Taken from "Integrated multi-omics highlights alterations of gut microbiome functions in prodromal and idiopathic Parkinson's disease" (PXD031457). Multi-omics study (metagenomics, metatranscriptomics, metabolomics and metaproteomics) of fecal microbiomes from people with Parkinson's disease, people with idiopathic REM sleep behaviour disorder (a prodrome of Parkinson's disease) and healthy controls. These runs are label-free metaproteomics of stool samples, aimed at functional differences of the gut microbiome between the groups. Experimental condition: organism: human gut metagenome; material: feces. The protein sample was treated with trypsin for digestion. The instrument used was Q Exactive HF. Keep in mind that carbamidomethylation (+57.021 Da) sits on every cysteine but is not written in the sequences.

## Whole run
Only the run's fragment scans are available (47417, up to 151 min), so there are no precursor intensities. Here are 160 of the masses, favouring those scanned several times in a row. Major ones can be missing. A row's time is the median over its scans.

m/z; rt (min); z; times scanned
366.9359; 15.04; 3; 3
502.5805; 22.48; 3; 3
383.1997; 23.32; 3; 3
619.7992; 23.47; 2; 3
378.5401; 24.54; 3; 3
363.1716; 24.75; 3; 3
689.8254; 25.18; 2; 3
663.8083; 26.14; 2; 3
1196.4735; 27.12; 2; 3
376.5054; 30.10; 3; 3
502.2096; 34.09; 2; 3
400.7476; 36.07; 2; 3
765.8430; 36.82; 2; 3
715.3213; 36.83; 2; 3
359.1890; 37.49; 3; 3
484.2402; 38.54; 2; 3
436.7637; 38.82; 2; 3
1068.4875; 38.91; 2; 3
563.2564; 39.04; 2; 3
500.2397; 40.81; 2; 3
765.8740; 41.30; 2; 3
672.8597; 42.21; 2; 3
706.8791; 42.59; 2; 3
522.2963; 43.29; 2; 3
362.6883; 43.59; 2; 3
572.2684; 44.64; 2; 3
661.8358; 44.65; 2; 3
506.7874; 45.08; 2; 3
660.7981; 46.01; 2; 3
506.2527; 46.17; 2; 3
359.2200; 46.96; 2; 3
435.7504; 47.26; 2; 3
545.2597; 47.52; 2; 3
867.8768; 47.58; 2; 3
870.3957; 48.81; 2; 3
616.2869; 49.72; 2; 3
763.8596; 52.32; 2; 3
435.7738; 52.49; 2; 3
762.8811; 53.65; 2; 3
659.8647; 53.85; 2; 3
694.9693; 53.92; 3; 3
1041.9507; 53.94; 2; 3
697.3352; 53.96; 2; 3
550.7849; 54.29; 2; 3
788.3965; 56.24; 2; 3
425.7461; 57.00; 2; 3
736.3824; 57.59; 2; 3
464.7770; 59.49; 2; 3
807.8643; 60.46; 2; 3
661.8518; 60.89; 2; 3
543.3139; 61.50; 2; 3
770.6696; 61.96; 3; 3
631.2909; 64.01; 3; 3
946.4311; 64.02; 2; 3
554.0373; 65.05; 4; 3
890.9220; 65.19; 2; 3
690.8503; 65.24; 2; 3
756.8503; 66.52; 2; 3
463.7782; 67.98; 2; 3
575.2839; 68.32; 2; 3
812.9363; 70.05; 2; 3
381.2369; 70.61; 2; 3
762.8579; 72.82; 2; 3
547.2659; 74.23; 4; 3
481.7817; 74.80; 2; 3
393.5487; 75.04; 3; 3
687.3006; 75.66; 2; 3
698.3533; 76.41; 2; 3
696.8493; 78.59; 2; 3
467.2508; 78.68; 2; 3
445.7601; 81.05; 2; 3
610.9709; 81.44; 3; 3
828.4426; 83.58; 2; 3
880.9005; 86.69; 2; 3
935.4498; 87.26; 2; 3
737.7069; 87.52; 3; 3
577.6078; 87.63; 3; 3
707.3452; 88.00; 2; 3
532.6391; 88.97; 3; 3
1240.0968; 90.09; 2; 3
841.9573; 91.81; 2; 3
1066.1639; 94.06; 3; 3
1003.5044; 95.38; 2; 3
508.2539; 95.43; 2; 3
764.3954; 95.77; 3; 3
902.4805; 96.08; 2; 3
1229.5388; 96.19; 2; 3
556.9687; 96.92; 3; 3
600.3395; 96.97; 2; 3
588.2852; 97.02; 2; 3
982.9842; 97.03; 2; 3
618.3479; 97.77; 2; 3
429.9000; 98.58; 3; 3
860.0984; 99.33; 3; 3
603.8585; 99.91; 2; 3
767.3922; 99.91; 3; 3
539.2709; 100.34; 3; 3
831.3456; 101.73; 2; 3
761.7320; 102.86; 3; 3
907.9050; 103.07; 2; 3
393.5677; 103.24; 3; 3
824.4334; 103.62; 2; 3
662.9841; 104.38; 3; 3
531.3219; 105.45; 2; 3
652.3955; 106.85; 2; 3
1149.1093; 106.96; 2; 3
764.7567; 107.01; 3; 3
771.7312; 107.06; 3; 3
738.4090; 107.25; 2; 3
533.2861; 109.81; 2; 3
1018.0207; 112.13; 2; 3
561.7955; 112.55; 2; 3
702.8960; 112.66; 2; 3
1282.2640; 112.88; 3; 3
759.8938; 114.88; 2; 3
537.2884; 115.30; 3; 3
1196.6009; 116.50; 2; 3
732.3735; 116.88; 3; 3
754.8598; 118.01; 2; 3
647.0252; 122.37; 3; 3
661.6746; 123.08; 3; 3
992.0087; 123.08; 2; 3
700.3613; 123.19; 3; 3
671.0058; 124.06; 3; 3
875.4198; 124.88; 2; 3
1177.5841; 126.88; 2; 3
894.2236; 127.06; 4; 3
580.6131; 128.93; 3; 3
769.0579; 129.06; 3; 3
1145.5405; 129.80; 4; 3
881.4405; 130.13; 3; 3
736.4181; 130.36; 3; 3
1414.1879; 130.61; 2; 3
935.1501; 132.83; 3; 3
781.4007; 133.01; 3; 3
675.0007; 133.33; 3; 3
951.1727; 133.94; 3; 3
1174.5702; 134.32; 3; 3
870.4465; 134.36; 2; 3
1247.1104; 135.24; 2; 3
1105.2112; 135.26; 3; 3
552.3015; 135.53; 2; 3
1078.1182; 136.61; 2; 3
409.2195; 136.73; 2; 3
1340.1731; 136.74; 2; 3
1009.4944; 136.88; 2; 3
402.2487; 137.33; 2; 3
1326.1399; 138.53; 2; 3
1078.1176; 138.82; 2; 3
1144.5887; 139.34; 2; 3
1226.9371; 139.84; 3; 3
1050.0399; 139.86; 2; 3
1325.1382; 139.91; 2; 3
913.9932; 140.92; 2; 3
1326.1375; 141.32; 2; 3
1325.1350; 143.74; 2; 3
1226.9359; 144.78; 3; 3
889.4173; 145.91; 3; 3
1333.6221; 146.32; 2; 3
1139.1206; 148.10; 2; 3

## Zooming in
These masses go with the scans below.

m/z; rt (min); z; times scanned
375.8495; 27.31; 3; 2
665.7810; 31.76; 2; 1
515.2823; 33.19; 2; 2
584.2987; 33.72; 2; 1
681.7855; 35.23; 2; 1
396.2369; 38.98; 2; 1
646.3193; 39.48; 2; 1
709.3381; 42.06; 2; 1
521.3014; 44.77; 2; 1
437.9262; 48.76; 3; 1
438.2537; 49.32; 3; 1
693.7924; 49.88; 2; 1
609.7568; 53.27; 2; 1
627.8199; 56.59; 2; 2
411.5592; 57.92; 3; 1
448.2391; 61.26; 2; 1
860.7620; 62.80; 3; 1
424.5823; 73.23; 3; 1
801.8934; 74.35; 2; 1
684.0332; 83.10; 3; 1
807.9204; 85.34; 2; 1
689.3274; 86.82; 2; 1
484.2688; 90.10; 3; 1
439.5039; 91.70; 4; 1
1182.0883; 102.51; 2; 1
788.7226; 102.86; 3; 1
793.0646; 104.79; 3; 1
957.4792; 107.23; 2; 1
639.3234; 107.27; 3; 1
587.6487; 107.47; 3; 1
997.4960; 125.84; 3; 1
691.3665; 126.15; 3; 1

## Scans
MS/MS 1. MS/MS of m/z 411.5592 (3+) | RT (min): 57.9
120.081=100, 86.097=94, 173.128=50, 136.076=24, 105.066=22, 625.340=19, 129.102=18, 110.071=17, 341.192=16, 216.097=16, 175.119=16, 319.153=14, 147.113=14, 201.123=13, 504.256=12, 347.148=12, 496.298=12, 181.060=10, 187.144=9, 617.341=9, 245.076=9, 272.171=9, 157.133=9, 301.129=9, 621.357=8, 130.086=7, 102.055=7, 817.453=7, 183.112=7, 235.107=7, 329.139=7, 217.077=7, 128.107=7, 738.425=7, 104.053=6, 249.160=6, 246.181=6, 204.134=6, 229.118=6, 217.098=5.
Peak identities:
147.113,y1 +K
204.134,y2 +G
341.192,y3 +H
504.256,y4 +Y
617.341,y5 +L
817.453,y7 +SL
216.097,b2 +SQ
129.102,y1-H2O
130.086,y1-NH3
86.097,L/I immonium
110.071,H immonium
136.076,Y immonium
What it could be:
1) SQVTSLLYHGK (prob. 0.99)

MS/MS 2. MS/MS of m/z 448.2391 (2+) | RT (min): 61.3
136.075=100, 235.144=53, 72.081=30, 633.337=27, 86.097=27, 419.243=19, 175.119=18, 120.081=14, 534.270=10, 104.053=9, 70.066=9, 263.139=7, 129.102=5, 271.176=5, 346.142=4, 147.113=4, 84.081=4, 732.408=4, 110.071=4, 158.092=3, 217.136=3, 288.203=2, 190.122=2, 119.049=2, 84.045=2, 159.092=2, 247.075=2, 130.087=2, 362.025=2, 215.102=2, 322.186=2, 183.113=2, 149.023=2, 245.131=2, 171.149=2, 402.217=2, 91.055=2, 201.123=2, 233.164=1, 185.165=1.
Peak identities:
175.119,y1 +R
288.203,y2 +I
419.243,y3 +M
534.270,y4 +D
633.337,y5 +V
732.408,y6 +V
263.139,b2 +YV
158.092,y1-NH3
271.176,y2-NH3
402.217,y3-NH3
245.131,b2-H2O
235.144,a2
215.102,int. VD
247.075,int. DM
346.142,int. VDM
72.081,V immonium
86.097,L/I immonium
104.053,M immonium
136.075,Y immonium
What it could be:
1) YVVDMIR (prob. 0.98)

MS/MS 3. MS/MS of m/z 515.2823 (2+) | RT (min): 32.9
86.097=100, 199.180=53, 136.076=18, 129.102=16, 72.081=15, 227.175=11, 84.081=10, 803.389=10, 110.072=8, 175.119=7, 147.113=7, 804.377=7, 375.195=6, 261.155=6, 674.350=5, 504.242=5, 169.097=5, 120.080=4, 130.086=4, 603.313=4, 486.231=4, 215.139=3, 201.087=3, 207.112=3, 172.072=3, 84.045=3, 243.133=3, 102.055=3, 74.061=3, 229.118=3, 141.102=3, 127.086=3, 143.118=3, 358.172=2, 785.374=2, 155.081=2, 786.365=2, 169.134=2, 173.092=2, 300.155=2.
Peak identities:
147.113,y1 +K
261.155,y2 +N
375.195,y3 +N
504.242,y4 +E
603.313,y5 +V
674.350,y6 +A
803.389,y7 +E
227.175,b2 +LI
129.102,y1-H2O
130.086,y1-NH3
358.172,y3-NH3
486.231,y4-H2O
785.374,y7-H2O
786.365,y7-NH3
199.180,a2
173.092,int. EA-CO
201.087,int. EA
215.139,int. IE-CO
229.118,int. VE
243.133,int. IE
300.155,int. EAV
72.081,V immonium
84.045,E-H2O immonium
84.081,K-NH3 immonium
86.097,L/I immonium
102.055,E immonium
What it could be:
1) LIEAVENNK (prob. 0.99)

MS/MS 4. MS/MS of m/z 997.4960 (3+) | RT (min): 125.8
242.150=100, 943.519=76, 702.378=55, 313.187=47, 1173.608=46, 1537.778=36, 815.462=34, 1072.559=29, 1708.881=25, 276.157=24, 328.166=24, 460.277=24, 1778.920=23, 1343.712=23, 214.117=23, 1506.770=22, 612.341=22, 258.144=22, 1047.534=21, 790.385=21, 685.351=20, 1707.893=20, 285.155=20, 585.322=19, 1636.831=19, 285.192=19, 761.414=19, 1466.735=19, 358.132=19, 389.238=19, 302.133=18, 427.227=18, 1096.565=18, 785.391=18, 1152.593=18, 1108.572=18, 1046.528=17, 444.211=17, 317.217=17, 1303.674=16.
Peak identities:
276.157,y2 +EK
389.238,y3 +I
460.277,y4 +A
702.378,y6 +NQ
815.462,y7 +I
943.519,y9 +GA
1072.559,y10 +E
1173.608,y11 +T
1343.712,y13 +GL
1506.770,y14 +Y
258.144,y2-H2O
685.351,y6-NH3
328.166,b3-H2O
790.385,b7-H2O
242.150,int. GAI
313.187,int. QAI
358.132,int. AGND
427.227,int. AINQ
What it could be:
1) MTLFESVFAGNDAVYGLTEGAINQAIEK picked at isotope +2 (prob. 0.90)

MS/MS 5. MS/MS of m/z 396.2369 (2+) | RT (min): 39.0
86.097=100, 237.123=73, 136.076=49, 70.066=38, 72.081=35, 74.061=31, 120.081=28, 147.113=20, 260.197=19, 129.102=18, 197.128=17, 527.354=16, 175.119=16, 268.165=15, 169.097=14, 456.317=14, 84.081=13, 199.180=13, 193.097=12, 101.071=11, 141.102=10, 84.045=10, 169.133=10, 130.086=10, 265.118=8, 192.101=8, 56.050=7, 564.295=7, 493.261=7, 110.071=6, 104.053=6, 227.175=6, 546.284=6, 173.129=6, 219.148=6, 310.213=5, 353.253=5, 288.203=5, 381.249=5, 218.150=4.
Peak identities:
147.113,y1 +K
260.197,y2 +I
456.317,y4 +PV
527.354,y5 +A
265.118,b2 +TY
129.102,y1-H2O
130.086,y1-NH3
74.061,a1
237.123,a2
141.102,int. AP-CO
169.097,int. AP
169.133,int. PV-CO
197.128,int. PV
268.165,int. APV
310.213,int. PVI
381.249,int. APVI
70.066,P immonium
72.081,V immonium
84.081,K-NH3 immonium
86.097,L/I immonium
136.076,Y immonium
What it could be:
1) TYAPVIK (prob. 0.95)

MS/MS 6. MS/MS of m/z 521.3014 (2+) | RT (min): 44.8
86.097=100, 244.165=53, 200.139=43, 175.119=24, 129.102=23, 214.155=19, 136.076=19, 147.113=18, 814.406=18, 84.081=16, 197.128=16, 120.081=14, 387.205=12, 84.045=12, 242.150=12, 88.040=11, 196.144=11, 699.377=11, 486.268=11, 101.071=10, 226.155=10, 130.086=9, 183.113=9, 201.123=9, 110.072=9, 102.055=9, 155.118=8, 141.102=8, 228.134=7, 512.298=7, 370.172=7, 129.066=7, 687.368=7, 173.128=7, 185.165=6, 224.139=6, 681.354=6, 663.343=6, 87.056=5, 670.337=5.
Peak identities:
147.113,y1 +K
244.165,y2 +P
687.368,y6
242.150,b2 +QI
129.102,y1-H2O
130.086,y1-NH3
226.155,y2-H2O
670.337,y6-NH3
224.139,b2-H2O
681.354,b6-H2O
101.071,a1
214.155,a2
512.298,precursor-H2O^2+
197.128,int. VP
84.045,E-H2O immonium
84.081,K-NH3 immonium
86.097,L/I immonium
102.055,E immonium
What it could be:
1) QIIQESVPK (prob. 0.99)

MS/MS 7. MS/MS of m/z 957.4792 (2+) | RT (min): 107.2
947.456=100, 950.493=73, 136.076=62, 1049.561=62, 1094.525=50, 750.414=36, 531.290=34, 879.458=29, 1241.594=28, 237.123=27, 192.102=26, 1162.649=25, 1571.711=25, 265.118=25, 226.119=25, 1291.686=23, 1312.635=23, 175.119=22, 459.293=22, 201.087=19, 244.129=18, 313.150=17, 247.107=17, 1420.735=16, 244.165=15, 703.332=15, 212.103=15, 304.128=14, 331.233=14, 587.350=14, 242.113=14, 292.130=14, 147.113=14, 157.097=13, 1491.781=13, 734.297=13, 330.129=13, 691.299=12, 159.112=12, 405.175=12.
Peak identities:
147.113,y1 +K
331.233,y3 +AL
459.293,y4 +Q
587.350,y5 +Q
750.414,y6 +Y
879.458,y7 +E
950.493,y8 +A
1049.561,y9 +V
1162.649,y10 +I
1291.686,y11 +E
1420.735,y12 +E
1491.781,y13 +A
265.118,b2 +YT
247.107,b2-H2O
304.128,b3-H2O
405.175,b4-H2O
734.297,b7-H2O
237.123,a2
201.087,int. AE
292.130,int. YQ
330.129,int. AEE
136.076,Y immonium
What it could be:
1) YTGTAEEIVAEYQQALK (prob. 0.99)

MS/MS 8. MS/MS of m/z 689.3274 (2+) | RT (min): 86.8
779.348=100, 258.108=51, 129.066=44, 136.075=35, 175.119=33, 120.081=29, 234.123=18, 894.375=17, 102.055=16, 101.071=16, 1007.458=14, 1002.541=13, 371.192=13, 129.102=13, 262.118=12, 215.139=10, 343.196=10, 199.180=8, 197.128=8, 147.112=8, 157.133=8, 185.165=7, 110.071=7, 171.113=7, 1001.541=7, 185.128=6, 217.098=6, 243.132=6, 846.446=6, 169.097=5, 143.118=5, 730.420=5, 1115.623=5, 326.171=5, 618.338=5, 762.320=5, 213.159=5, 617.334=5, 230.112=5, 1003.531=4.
Peak identities:
175.119,y1 +R
779.348,y6
894.375,y7 +D
1007.458,y8 +I
129.066,b2 +GA
258.108,b3 +E
371.192,b4 +I
762.320,y6-NH3
101.071,a2
230.112,a3
343.196,a4
215.139,int. EI-CO
234.123,int. NF-CO
243.132,int. EI
262.118,int. NF
326.171,int. IDP
102.055,E immonium
120.081,F immonium
What it could be:
1) GAEIIDPMNFDR (prob. 0.99)

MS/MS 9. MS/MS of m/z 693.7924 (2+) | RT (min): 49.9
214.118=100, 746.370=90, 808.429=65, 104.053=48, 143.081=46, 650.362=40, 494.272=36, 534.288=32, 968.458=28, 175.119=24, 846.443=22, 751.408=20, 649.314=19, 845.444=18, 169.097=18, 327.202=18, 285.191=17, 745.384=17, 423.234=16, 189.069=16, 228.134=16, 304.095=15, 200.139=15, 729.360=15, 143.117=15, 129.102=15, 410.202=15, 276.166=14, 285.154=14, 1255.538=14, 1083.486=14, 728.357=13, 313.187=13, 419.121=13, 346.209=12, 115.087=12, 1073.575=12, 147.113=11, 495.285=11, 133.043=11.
Peak identities:
175.119,y1 +R
276.166,y2 +T
423.234,y3 +F
494.272,y4 +A
650.362,y6 +GV
751.408,y7 +T
808.429,y8 +G
968.458,y9 +C
1083.486,y10 +D
1255.538,y12 +GD
189.069,b2 +MG
304.095,b3 +D
419.121,b4 +D
228.134,int. GVA
104.053,M immonium
133.043,C(cam) immonium
What it could be:
1) MGDDCGTGVAFTR (prob. 0.99)

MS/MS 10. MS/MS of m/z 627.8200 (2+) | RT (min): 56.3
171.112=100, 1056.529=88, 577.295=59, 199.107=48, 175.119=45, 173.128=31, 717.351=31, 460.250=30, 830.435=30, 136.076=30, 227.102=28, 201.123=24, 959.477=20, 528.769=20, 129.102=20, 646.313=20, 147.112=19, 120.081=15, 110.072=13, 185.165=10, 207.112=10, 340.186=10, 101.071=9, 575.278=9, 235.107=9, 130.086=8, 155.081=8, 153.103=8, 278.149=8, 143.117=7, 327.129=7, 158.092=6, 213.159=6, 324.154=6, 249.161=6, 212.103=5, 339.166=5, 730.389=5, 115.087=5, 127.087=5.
Peak identities:
175.119,y1 +R
460.250,y4 +VAD
575.278,y5 +D
646.313,y6 +A
717.351,y7 +A
830.435,y8 +L
959.477,y9 +E
1056.529,y10 +P
528.769,y10^2+
577.295,y11^2+ +P
199.107,b2 +TP
158.092,y1-NH3
278.149,b3-H2O
171.112,a2
227.102,int. PE
324.154,int. PPE
340.186,int. PEL
What it could be:
1) TPPELAADVADR (prob. 0.99)

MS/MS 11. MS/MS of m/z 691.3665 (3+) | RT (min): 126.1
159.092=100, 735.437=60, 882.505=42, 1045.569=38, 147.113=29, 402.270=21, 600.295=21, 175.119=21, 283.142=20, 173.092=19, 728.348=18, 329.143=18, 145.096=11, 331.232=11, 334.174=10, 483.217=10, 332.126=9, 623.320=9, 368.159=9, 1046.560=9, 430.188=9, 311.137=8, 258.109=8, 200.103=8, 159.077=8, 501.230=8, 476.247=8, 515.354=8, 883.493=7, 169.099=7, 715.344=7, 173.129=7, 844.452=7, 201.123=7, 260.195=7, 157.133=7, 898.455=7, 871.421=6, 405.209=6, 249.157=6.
Peak identities:
147.113,y1 +K
260.195,y2 +I
331.232,y3 +A
402.270,y4 +A
515.354,y5 +L
735.437,y7 +GY
882.505,y8 +F
1045.569,y9 +Y
173.092,b2 +TA
430.188,b4 +QE
501.230,b5 +A
600.295,b6 +V
728.348,b7 +Q
283.142,b3-H2O
483.217,b5-H2O
145.096,a2
200.103,int. AQ
258.109,int. QE
311.137,int. YF
329.143,int. AQE
334.174,int. GYL
368.159,int. YFG
405.209,int. GYLA
159.092,W immonium
What it could be:
1) TAQEAVQWLYFGYLAAIK (prob. 0.99)

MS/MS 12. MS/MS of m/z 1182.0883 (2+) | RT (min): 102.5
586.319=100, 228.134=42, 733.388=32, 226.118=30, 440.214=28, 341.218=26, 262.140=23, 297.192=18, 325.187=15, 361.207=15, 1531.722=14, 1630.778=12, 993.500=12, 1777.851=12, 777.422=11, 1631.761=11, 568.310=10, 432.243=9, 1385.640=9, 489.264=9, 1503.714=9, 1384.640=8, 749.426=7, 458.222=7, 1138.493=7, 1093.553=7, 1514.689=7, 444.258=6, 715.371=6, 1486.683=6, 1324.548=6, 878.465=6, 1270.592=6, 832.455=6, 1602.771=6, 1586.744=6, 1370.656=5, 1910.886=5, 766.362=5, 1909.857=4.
Peak identities:
262.140,y2 +DK
361.207,y3 +V
432.243,y4 +A
489.264,y5 +G
586.319,y6 +P
733.388,y7 +F
832.455,y8 +V
1093.553,y11 +GGF
1370.656,y13 +YN
1586.744,y15 +TD
1909.857,y18 +GEH
228.134,b2 +IN
341.218,b3 +L
777.422,b7
878.465,b8 +T
993.500,b9 +D
1270.592,b11 +YN
1384.640,b13 +GG
1531.722,b14 +F
766.362,b14^2+
1630.778,b15 +V
1777.851,b16 +F
568.310,y6-H2O
715.371,y7-H2O
1514.689,b14-NH3
749.426,a7
1503.714,a14
226.118,int. PGA
325.187,int. PGAV
440.214,int. PGAVD
1385.640,b13 M+1
What it could be:
1) INLIGEHTDYNGGFVFPGAVDK (prob. 0.99)

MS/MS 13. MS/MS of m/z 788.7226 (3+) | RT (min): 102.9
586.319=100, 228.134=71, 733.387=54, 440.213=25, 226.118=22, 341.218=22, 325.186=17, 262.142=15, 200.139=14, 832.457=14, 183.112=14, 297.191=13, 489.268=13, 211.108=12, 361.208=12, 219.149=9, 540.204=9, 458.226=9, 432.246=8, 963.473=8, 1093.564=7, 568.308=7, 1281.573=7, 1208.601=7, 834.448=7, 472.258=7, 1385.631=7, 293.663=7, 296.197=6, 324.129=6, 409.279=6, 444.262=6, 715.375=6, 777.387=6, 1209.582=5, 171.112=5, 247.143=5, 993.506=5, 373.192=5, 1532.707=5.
Compared with scan 12, the neutral mass is about 0.98 Da heavier. Shared peaks include scan 12's y2, y3, y4, y5, y6, y7, y8 and y11. Shifted by that mass: scan 12's b13 to 1385.631, b14 to 1532.707.
Peak identities:
262.142,y2 +DK
361.208,y3 +V
432.246,y4 +A
489.268,y5 +G
586.319,y6 +P
293.663,y6^2+
733.387,y7 +F
832.457,y8 +V
1093.564,y11 +GGF
1208.601,y12 +N[+0.9840]
228.134,b2 +IN
341.218,b3 +L
993.506,b9
1385.631,b13
1532.707,b14 +F
568.308,y6-H2O
715.375,y7-H2O
211.108,b2-NH3
200.139,a2
171.112,int. IG
219.149,int. FV-CO
226.118,int. PGA
247.143,int. FV
324.129,int. GEH
325.186,int. PGAV
440.213,int. PGAVD
What it could be:
1) INLIGEHTDYN[+0.9840]GGFVFPGAVDK (prob. 0.98)

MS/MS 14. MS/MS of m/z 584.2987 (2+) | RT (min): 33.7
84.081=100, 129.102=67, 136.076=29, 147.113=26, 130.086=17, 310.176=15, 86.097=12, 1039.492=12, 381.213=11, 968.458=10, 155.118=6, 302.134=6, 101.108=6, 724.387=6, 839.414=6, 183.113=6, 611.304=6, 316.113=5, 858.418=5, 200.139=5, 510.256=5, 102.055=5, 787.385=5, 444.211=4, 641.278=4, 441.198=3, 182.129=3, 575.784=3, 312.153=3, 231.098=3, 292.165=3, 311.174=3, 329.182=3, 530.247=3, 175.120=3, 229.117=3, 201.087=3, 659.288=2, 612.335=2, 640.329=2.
Peak identities:
147.113,y1 +K
310.176,y2 +Y
381.213,y3 +A
510.256,y4 +E
787.385,b7
858.418,b8 +A
129.102,y1-H2O
130.086,y1-NH3
292.165,y2-H2O
640.329,b6-H2O
575.784,precursor-NH3^2+
84.081,K-NH3 immonium
86.097,L/I immonium
101.108,K immonium
102.055,E immonium
136.076,Y immonium
What it could be:
1) TGELKEEAYK (prob. 0.90)

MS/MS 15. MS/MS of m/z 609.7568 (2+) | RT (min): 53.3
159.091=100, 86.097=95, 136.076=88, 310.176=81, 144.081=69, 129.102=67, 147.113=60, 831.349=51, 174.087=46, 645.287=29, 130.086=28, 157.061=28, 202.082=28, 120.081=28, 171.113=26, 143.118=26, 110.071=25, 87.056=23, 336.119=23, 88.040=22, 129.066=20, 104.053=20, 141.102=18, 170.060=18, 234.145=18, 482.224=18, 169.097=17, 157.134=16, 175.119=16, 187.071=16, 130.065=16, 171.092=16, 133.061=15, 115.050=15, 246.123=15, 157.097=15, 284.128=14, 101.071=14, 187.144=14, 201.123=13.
Peak identities:
147.113,y1 +K
310.176,y2 +Y
482.224,y4 +GD
645.287,y5 +Y
831.349,y7 +GE
202.082,b2 +NS
129.102,y1-H2O
130.086,y1-NH3
87.056,a1
174.087,a2
187.071,int. GE
336.119,int. YGD
88.040,D immonium
136.076,Y immonium
159.091,W immonium
What it could be:
1) NSWGEYGDYK (prob. 0.99)

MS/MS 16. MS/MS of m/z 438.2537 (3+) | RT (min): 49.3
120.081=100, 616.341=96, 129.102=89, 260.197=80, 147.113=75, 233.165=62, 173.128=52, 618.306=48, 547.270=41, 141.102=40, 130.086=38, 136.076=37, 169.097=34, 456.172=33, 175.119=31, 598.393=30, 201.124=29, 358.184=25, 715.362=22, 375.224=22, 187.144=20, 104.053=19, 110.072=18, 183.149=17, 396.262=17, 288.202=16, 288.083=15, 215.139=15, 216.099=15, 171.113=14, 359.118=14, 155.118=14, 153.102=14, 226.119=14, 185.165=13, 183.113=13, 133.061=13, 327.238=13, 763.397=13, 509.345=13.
Peak identities:
147.113,y1 +K
260.197,y2 +L
375.224,y3 +D
547.270,y5 +GN[+0.9840]
618.306,y6 +A
715.362,y7 +P
358.184,y7^2+
327.238,b3 +KVV
598.393,b6 +ISA
129.102,y1-H2O
130.086,y1-NH3
155.118,b3-H2O^2+
509.345,b5-H2O
226.119,int. PAG
288.083,int. GN[+0.9840]D
359.118,int. AGN[+0.9840]D
456.172,int. PAGN[+0.9840]D
What it could be:
1) KVVISAPAGN[+0.9840]DLK (prob. 0.98)

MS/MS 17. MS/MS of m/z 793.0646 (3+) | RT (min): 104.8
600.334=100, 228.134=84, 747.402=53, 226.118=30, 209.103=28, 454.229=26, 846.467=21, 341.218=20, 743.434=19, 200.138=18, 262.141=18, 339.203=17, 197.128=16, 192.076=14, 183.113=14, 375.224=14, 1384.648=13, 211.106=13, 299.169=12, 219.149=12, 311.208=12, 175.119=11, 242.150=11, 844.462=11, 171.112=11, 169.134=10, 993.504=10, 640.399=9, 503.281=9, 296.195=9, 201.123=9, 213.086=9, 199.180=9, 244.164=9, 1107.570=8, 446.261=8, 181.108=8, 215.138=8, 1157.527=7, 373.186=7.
Peak identities: nothing assigned
What it could be: no peptide assigned

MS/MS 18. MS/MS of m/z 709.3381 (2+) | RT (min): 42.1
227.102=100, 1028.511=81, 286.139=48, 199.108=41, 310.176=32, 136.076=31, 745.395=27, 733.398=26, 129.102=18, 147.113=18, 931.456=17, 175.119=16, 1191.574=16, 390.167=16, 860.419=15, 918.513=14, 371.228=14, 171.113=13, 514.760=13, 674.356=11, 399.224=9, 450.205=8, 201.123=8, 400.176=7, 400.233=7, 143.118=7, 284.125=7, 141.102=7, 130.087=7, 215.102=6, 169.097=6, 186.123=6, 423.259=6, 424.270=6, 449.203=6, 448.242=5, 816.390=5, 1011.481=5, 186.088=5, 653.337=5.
Peak identities:
175.119,y1 +R
674.356,y6
745.395,y7 +A
860.419,y8 +D
931.456,y9 +A
1028.511,y10 +P
514.760,y10^2+
1191.574,y11 +Y
227.102,b2 +PE
390.167,b3 +Y
1011.481,y10-NH3
199.108,a2
141.102,int. PA-CO
143.118,int. GI-CO
169.097,int. PA
171.113,int. GI
284.125,int. PAD
136.076,Y immonium
What it could be:
1) PEYPADASQNGIR (prob. 0.99)

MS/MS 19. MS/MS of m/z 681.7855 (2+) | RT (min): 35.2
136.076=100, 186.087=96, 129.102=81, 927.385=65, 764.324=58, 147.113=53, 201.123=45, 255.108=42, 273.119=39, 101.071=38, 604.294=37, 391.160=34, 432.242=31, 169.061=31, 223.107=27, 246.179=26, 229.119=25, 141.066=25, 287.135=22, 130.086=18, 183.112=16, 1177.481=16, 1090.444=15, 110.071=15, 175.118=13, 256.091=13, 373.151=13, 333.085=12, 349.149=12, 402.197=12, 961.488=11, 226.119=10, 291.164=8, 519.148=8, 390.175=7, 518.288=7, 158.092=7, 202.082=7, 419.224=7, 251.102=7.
Peak identities:
147.113,y1 +K
246.179,y2 +V
432.242,y4 +GE
604.294,y6 +GD
764.324,y7 +C
927.385,y8 +Y
1090.444,y9 +Y
1177.481,y10 +S
186.087,b2 +AN
273.119,b3 +S
129.102,y1-H2O
130.086,y1-NH3
169.061,b2-NH3
255.108,b3-H2O
256.091,b3-NH3
158.092,a2
201.123,int. EV-CO
202.082,int. NS
223.107,int. SY-CO
229.119,int. EV
251.102,int. SY
333.085,int. CGD
136.076,Y immonium
What it could be:
1) ANSYYCGDGEVK (prob. 0.99)

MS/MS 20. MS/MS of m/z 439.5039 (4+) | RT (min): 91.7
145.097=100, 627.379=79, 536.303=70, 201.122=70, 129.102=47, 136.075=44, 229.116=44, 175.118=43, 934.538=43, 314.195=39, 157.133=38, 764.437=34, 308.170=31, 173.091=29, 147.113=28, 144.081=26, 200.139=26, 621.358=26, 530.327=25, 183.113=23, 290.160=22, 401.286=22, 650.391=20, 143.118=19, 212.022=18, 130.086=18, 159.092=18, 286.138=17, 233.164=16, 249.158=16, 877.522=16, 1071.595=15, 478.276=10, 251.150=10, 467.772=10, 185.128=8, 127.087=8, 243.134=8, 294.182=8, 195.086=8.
Peak identities:
175.118,y1 +R
401.286,y3 +LI
530.327,y4 +E
627.379,y5 +P
314.195,y5^2+
764.437,y6 +H
877.522,y7 +L
934.538,y8 +G
467.772,y8^2+
1071.595,y9 +H
536.303,y9^2+
621.358,y11^2+ +GI
173.091,b2 +TA
145.097,a2
157.133,int. AI-CO
185.128,int. AI
195.086,int. HG
201.122,int. ID-CO
229.116,int. ID
243.134,int. EL
251.150,int. IH
286.138,int. DLG
308.170,int. GIH
What it could be:
1) TAIDLGIHGLHPELIR (prob. 0.99)

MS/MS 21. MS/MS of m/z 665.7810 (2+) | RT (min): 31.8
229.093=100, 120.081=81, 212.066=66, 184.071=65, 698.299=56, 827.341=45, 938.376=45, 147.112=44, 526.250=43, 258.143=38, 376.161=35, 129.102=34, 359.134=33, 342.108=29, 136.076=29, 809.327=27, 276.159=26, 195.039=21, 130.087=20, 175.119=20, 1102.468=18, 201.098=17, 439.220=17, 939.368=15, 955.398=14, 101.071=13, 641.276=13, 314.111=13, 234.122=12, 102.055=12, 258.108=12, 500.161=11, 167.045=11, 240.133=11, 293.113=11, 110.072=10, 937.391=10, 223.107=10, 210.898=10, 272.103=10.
Peak identities:
147.112,y1 +K
439.220,y3 +YE
526.250,y4 +S
641.276,y5 +D
698.299,y6 +G
827.341,y7 +E
955.398,y8 +Q
1102.468,y9 +F
229.093,b2 +NN
376.161,b3 +F
129.102,y1-H2O
130.087,y1-NH3
258.143,y2-H2O
809.327,y7-H2O
937.391,y8-H2O
938.376,y8-NH3
212.066,b2-NH3
359.134,b3-NH3
201.098,a2
258.108,int. QE
293.113,int. YE
101.071,Q immonium
102.055,E immonium
120.081,F immonium
136.076,Y immonium
What it could be:
1) NNFQEGDSYEK (prob. 0.99)

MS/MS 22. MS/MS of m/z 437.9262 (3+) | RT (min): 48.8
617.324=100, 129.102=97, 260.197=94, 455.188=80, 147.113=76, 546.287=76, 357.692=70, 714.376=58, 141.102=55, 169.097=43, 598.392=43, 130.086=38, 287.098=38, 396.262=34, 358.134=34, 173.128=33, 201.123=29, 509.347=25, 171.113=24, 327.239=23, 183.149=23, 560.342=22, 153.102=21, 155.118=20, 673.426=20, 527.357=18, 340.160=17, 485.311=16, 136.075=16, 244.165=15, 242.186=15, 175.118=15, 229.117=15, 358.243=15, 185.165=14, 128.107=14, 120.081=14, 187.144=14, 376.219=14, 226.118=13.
Relative to scan 16, this peptide measures about 0.98 Da lighter. Shared peaks include scan 16's b3, b6, y1 and y2. Moved by the same mass, divided by the ion's charge: scan 16's y5 to 546.287, y6 to 617.324, y7 to 714.376, y7^2+ to 357.692.
Peak identities:
147.113,y1 +K
260.197,y2 +L
546.287,y5 +GND
617.324,y6 +A
714.376,y7 +P
357.692,y7^2+
327.239,b3 +KVV
527.357,b5 +IS
598.392,b6 +A
129.102,y1-H2O
130.086,y1-NH3
242.186,y2-H2O
155.118,b3-H2O^2+
509.347,b5-H2O
141.102,int. AP-CO
169.097,int. AP
173.128,int. IS-CO
201.123,int. IS
226.118,int. PAG
229.117,int. DL
287.098,int. GND
340.160,int. PAGN
358.134,int. AGND
455.188,int. PAGND
What it could be:
1) KVVISAPAGNDLK (prob. 0.99)

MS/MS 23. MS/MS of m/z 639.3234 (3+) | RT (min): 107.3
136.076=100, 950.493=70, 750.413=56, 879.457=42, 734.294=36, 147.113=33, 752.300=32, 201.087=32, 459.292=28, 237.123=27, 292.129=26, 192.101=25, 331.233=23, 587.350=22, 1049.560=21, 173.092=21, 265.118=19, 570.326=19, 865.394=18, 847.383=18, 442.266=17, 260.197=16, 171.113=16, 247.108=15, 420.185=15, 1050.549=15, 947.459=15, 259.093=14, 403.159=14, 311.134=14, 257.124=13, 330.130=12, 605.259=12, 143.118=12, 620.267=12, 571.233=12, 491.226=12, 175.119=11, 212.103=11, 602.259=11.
Peak identities:
147.113,y1 +K
260.197,y2 +L
331.233,y3 +A
459.292,y4 +Q
587.350,y5 +Q
750.413,y6 +Y
879.457,y7 +E
950.493,y8 +A
1049.560,y9 +V
265.118,b2 +YT
865.394,b8
442.266,y4-NH3
570.326,y5-NH3
247.108,b2-H2O
605.259,b6-H2O
734.294,b7-H2O
847.383,b8-H2O
237.123,a2
143.118,int. VA-CO
171.113,int. VA
173.092,int. TA
201.087,int. AE
257.124,int. QQ
259.093,int. EE
292.129,int. YQ
330.130,int. AEE
420.185,int. YQQ
491.226,int. YQQA
136.076,Y immonium
What it could be:
1) YTGTAEEIVAEYQQALK picked at isotope +2 (prob. 0.99)

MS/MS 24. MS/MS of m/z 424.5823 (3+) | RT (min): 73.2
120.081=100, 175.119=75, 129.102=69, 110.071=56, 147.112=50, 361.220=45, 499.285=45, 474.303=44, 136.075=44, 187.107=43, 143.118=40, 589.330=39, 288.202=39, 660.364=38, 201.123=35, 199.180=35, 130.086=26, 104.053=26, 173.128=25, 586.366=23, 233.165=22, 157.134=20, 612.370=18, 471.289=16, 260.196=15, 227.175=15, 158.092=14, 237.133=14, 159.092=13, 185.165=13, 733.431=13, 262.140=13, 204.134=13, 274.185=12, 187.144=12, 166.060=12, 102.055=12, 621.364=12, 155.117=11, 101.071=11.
Peak identities:
175.119,y1 +R
274.185,y2 +V
361.220,y3 +S
474.303,y4 +L
589.330,y5 +D
660.364,y6 +A
499.285,b5
612.370,b6 +I
158.092,y1-NH3
471.289,a5
102.055,E immonium
What it could be:
1) KAEGIIADLSVR (prob. 0.99)

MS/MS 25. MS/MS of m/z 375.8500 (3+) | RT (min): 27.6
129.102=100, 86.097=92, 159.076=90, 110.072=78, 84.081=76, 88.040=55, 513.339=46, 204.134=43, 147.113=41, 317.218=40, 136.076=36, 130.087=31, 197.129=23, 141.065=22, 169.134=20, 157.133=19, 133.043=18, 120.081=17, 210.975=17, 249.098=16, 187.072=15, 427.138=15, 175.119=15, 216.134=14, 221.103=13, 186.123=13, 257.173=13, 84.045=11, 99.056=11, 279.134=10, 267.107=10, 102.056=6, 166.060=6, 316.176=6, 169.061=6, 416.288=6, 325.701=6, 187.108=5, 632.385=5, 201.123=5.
Peak identities:
147.113,y1 +K
204.134,y2 +G
317.218,y3 +L
416.288,y4 +V
513.339,y5 +P
257.173,y5^2+
325.701,y6^2+ +H
187.072,b2 +DA
129.102,y1-H2O
130.087,y1-NH3
186.123,y2-H2O
187.108,y2-NH3
169.061,b2-H2O
88.040,a1
159.076,a2
169.134,int. PV-CO
197.129,int. PV
249.098,int. EH-H2O
267.107,int. EH
427.138,int. CEH
84.045,E-H2O immonium
84.081,K-NH3 immonium
86.097,L/I immonium
102.056,E immonium
110.072,H immonium
133.043,C(cam) immonium
What it could be:
1) DACEHPVLGK (prob. 0.99)

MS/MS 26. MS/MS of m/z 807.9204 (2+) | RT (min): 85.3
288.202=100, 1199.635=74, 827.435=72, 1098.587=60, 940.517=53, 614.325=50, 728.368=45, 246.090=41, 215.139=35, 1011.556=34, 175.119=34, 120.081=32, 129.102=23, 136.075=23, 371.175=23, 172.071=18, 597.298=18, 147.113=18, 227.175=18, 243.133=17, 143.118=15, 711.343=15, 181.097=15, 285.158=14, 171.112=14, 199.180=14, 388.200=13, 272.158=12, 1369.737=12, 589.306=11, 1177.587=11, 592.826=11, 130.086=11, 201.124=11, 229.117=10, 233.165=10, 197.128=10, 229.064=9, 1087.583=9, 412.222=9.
Peak identities:
175.119,y1 +R
288.202,y2 +L
614.325,y5 +PND
728.368,y6 +N
827.435,y7 +V
940.517,y8 +I
1011.556,y9 +A
1098.587,y10 +S
1199.635,y11 +T
1369.737,y13 +GL
246.090,b2 +MN
597.298,y5-NH3
711.343,y6-NH3
229.064,b2-NH3
143.118,int. GL-CO
171.112,int. GL
172.071,int. NG
197.128,int. LT-H2O
201.124,int. DL-CO
215.139,int. LT
229.117,int. DL
272.158,int. GLT
What it could be:
1) MNGLTSAIVNPNDLR (prob. 0.99)

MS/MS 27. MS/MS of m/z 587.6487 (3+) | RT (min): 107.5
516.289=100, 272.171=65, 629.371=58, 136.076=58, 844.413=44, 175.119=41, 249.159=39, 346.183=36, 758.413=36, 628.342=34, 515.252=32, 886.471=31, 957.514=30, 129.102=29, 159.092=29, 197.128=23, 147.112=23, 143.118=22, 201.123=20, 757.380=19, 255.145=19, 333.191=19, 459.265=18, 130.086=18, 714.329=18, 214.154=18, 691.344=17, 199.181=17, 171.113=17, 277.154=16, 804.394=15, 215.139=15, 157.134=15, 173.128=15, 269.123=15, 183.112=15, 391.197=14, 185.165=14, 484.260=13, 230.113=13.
Peak identities:
175.119,y1 +R
346.183,y3 +GN
459.265,y4 +L
516.289,y5 +G
629.371,y6 +I
758.413,y7 +E
886.471,y8 +Q
957.514,y9 +A
277.154,b2 +YI
391.197,b3 +N
691.344,b6 +ATQ
249.159,a2
143.118,int. IG-CO
171.113,int. IG
230.113,int. TQ
136.076,Y immonium
What it could be:
1) YINATQIAQEIGLGNR (prob. 0.99)

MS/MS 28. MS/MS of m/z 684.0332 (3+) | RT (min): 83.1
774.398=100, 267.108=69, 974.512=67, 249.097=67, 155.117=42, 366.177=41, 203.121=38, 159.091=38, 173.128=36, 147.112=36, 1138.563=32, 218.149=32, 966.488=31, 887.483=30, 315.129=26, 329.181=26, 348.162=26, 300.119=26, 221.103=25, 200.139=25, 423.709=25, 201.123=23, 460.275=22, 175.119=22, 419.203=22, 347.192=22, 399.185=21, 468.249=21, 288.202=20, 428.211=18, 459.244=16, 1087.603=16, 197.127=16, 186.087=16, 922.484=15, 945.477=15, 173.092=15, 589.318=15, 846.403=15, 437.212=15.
Peak identities:
147.112,y1 +K
218.149,y2 +A
347.192,y3 +E
460.275,y4 +I
589.318,y5 +E
774.398,y7 +GQ
887.483,y8 +I
974.512,y9 +S
1087.603,y10 +L
267.108,b2 +EH
366.177,b3 +V
437.212,b4 +A
200.139,y2-H2O
201.123,y2-NH3
329.181,y3-H2O
249.097,b2-H2O
348.162,b3-H2O
419.203,b4-H2O
846.403,b8-H2O
423.709,b8-H2O^2+
945.477,b9-H2O
186.087,int. GQ
300.119,int. PSD
315.129,int. GQE
399.185,int. PSDV
428.211,int. KPSD
What it could be:
1) EHVAKPSDVLSIGQEIEAK (prob. 0.99)

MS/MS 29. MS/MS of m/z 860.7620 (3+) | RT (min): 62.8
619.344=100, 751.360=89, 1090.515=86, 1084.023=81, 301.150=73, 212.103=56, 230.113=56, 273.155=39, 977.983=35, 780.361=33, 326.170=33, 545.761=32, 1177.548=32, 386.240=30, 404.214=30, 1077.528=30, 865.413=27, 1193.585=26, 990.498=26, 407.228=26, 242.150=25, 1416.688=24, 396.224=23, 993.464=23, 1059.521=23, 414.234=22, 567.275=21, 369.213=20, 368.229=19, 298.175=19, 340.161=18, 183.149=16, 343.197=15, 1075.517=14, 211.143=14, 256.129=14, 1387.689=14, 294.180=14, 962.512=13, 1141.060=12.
Peak identities:
404.214,y4
567.275,y5 +Y
751.360,y7 +PS
993.464,y10 +GAN
1090.515,y11 +P
545.761,y11^2+
1177.548,y12 +S
1387.689,y14 +PL
977.983,y20^2+
1084.023,y22^2+ +PD
230.113,b3 +ATG
301.150,b4 +A
414.234,b5 +L
1193.585,b13
1075.517,y22-NH3^2+
212.103,b3-H2O
396.224,b5-H2O
990.498,b11-NH3
273.155,a4
386.240,a5
183.149,int. LP-CO
211.143,int. LP
242.150,int. GAL
298.175,int. PLS
326.170,int. LPD
340.161,int. PGAN
343.197,int. TGAL
What it could be:
1) ATGALPDGRPAGEPLSPGANPSYGAEK (prob. 0.90)

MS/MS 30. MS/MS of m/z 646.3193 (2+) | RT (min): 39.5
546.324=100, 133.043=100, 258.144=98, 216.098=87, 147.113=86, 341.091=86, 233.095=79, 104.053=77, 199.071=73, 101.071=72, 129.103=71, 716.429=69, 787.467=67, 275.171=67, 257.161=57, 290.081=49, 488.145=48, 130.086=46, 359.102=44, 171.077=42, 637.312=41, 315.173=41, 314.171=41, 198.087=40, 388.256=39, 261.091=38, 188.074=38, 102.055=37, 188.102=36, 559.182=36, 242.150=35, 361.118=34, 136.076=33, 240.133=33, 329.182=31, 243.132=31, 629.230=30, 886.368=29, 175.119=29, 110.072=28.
Peak identities:
147.113,y1 +K
275.171,y2 +Q
388.256,y3 +I
546.324,y5 +SA
716.429,y7 +AV
787.467,y8 +A
216.098,b2 +QS
129.103,y1-H2O
130.086,y1-NH3
257.161,y2-H2O
258.144,y2-NH3
198.087,b2-H2O
199.071,b2-NH3
359.102,b3-NH3
488.145,b4-NH3
559.182,b5-NH3
629.230,b6-H2O
886.368,b9-H2O
101.071,a1
188.102,a2
637.312,precursor-H2O^2+
242.150,int. IQ
290.081,int. CE
329.182,int. AAVS
361.118,int. CEA
102.055,E immonium
133.043,C(cam) immonium
What it could be:
1) QSCEAAVSAIQK (prob. 0.99)

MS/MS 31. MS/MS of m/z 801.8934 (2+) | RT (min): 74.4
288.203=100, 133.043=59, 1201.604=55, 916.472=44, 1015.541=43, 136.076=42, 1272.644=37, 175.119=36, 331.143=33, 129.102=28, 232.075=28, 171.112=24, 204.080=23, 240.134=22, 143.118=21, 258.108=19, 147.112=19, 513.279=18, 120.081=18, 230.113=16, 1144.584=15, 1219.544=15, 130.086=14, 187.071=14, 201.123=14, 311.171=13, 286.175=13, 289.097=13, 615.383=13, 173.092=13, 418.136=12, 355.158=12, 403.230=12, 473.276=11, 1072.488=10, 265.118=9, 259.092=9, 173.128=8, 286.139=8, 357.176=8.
Peak identities:
175.119,y1 +R
288.203,y2 +L
403.230,y3 +D
615.383,y5 +IV
916.472,y8 +DGE
1015.541,y9 +V
1144.584,y10 +E
1201.604,y11 +G
1272.644,y12 +A
171.112,b2 +VA
331.143,b3 +C
143.118,a2
187.071,int. GE
204.080,int. AC-CO
232.075,int. AC
258.108,int. AGE
286.139,int. GEV
289.097,int. CAG
357.176,int. AGEV
418.136,int. CAGE
133.043,C(cam) immonium
What it could be:
1) VACAGEVDGEIVDLR (prob. 0.99)

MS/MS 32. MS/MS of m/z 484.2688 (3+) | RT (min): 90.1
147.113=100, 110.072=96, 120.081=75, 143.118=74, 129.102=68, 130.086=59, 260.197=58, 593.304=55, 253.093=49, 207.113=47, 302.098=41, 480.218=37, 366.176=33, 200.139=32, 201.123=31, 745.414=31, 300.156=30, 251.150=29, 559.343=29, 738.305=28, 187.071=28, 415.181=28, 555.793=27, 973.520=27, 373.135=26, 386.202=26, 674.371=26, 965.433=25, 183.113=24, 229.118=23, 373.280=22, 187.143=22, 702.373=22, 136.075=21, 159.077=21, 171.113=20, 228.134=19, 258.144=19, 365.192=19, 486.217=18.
Peak identities:
147.113,y1 +K
260.197,y2 +I
373.280,y3 +I
187.143,y3^2+
559.343,y5 +AD
674.371,y6 +D
745.414,y7 +A
973.520,y9 +DI
555.793,y10^2+ +H
228.134,b2 +IN
593.304,b5 +LHD
129.102,y1-H2O
130.086,y1-NH3
200.139,a2
159.077,int. AD-CO
187.071,int. AD
201.123,int. DI-CO
229.118,int. DI
251.150,int. LH
253.093,int. HD
300.156,int. DIA
302.098,int. DAD
365.192,int. NLH
366.176,int. LHD
373.135,int. ADAD
415.181,int. DIAD
480.218,int. NLHD
110.072,H immonium
What it could be:
1) INLHDIADADIIK (prob. 0.99)

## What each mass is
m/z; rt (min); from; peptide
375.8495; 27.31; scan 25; DACEHPVLGK
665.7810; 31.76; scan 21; NNFQEGDSYEK
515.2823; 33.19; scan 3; LIEAVENNK
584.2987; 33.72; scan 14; TGELKEEAYK
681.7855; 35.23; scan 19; ANSYYCGDGEVK
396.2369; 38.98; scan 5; TYAPVIK
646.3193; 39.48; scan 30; QSCEAAVSAIQK
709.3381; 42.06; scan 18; PEYPADASQNGIR
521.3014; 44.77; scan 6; QIIQESVPK
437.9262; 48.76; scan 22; KVVISAPAGNDLK
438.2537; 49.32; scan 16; KVVISAPAGN[+0.9840]DLK
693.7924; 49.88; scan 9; MGDDCGTGVAFTR
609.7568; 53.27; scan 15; NSWGEYGDYK
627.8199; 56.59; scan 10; TPPELAADVADR
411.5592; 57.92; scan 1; SQVTSLLYHGK
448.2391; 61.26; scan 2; YVVDMIR
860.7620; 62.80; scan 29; ATGALPDGRPAGEPLSPGANPSYGAEK
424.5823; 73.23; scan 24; KAEGIIADLSVR
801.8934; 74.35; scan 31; VACAGEVDGEIVDLR
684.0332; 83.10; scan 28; EHVAKPSDVLSIGQEIEAK
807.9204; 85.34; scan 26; MNGLTSAIVNPNDLR
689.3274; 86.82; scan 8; GAEIIDPMNFDR
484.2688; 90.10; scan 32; INLHDIADADIIK
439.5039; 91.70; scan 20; TAIDLGIHGLHPELIR
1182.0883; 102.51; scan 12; INLIGEHTDYNGGFVFPGAVDK
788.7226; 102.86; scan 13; INLIGEHTDYN[+0.9840]GGFVFPGAVDK
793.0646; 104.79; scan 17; no label
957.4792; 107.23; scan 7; YTGTAEEIVAEYQQALK
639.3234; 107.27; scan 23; YTGTAEEIVAEYQQALK picked at isotope +2
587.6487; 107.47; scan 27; YINATQIAQEIGLGNR
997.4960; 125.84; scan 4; MTLFESVFAGNDAVYGLTEGAINQAIEK picked at isotope +2
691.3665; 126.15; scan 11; TAQEAVQWLYFGYLAAIK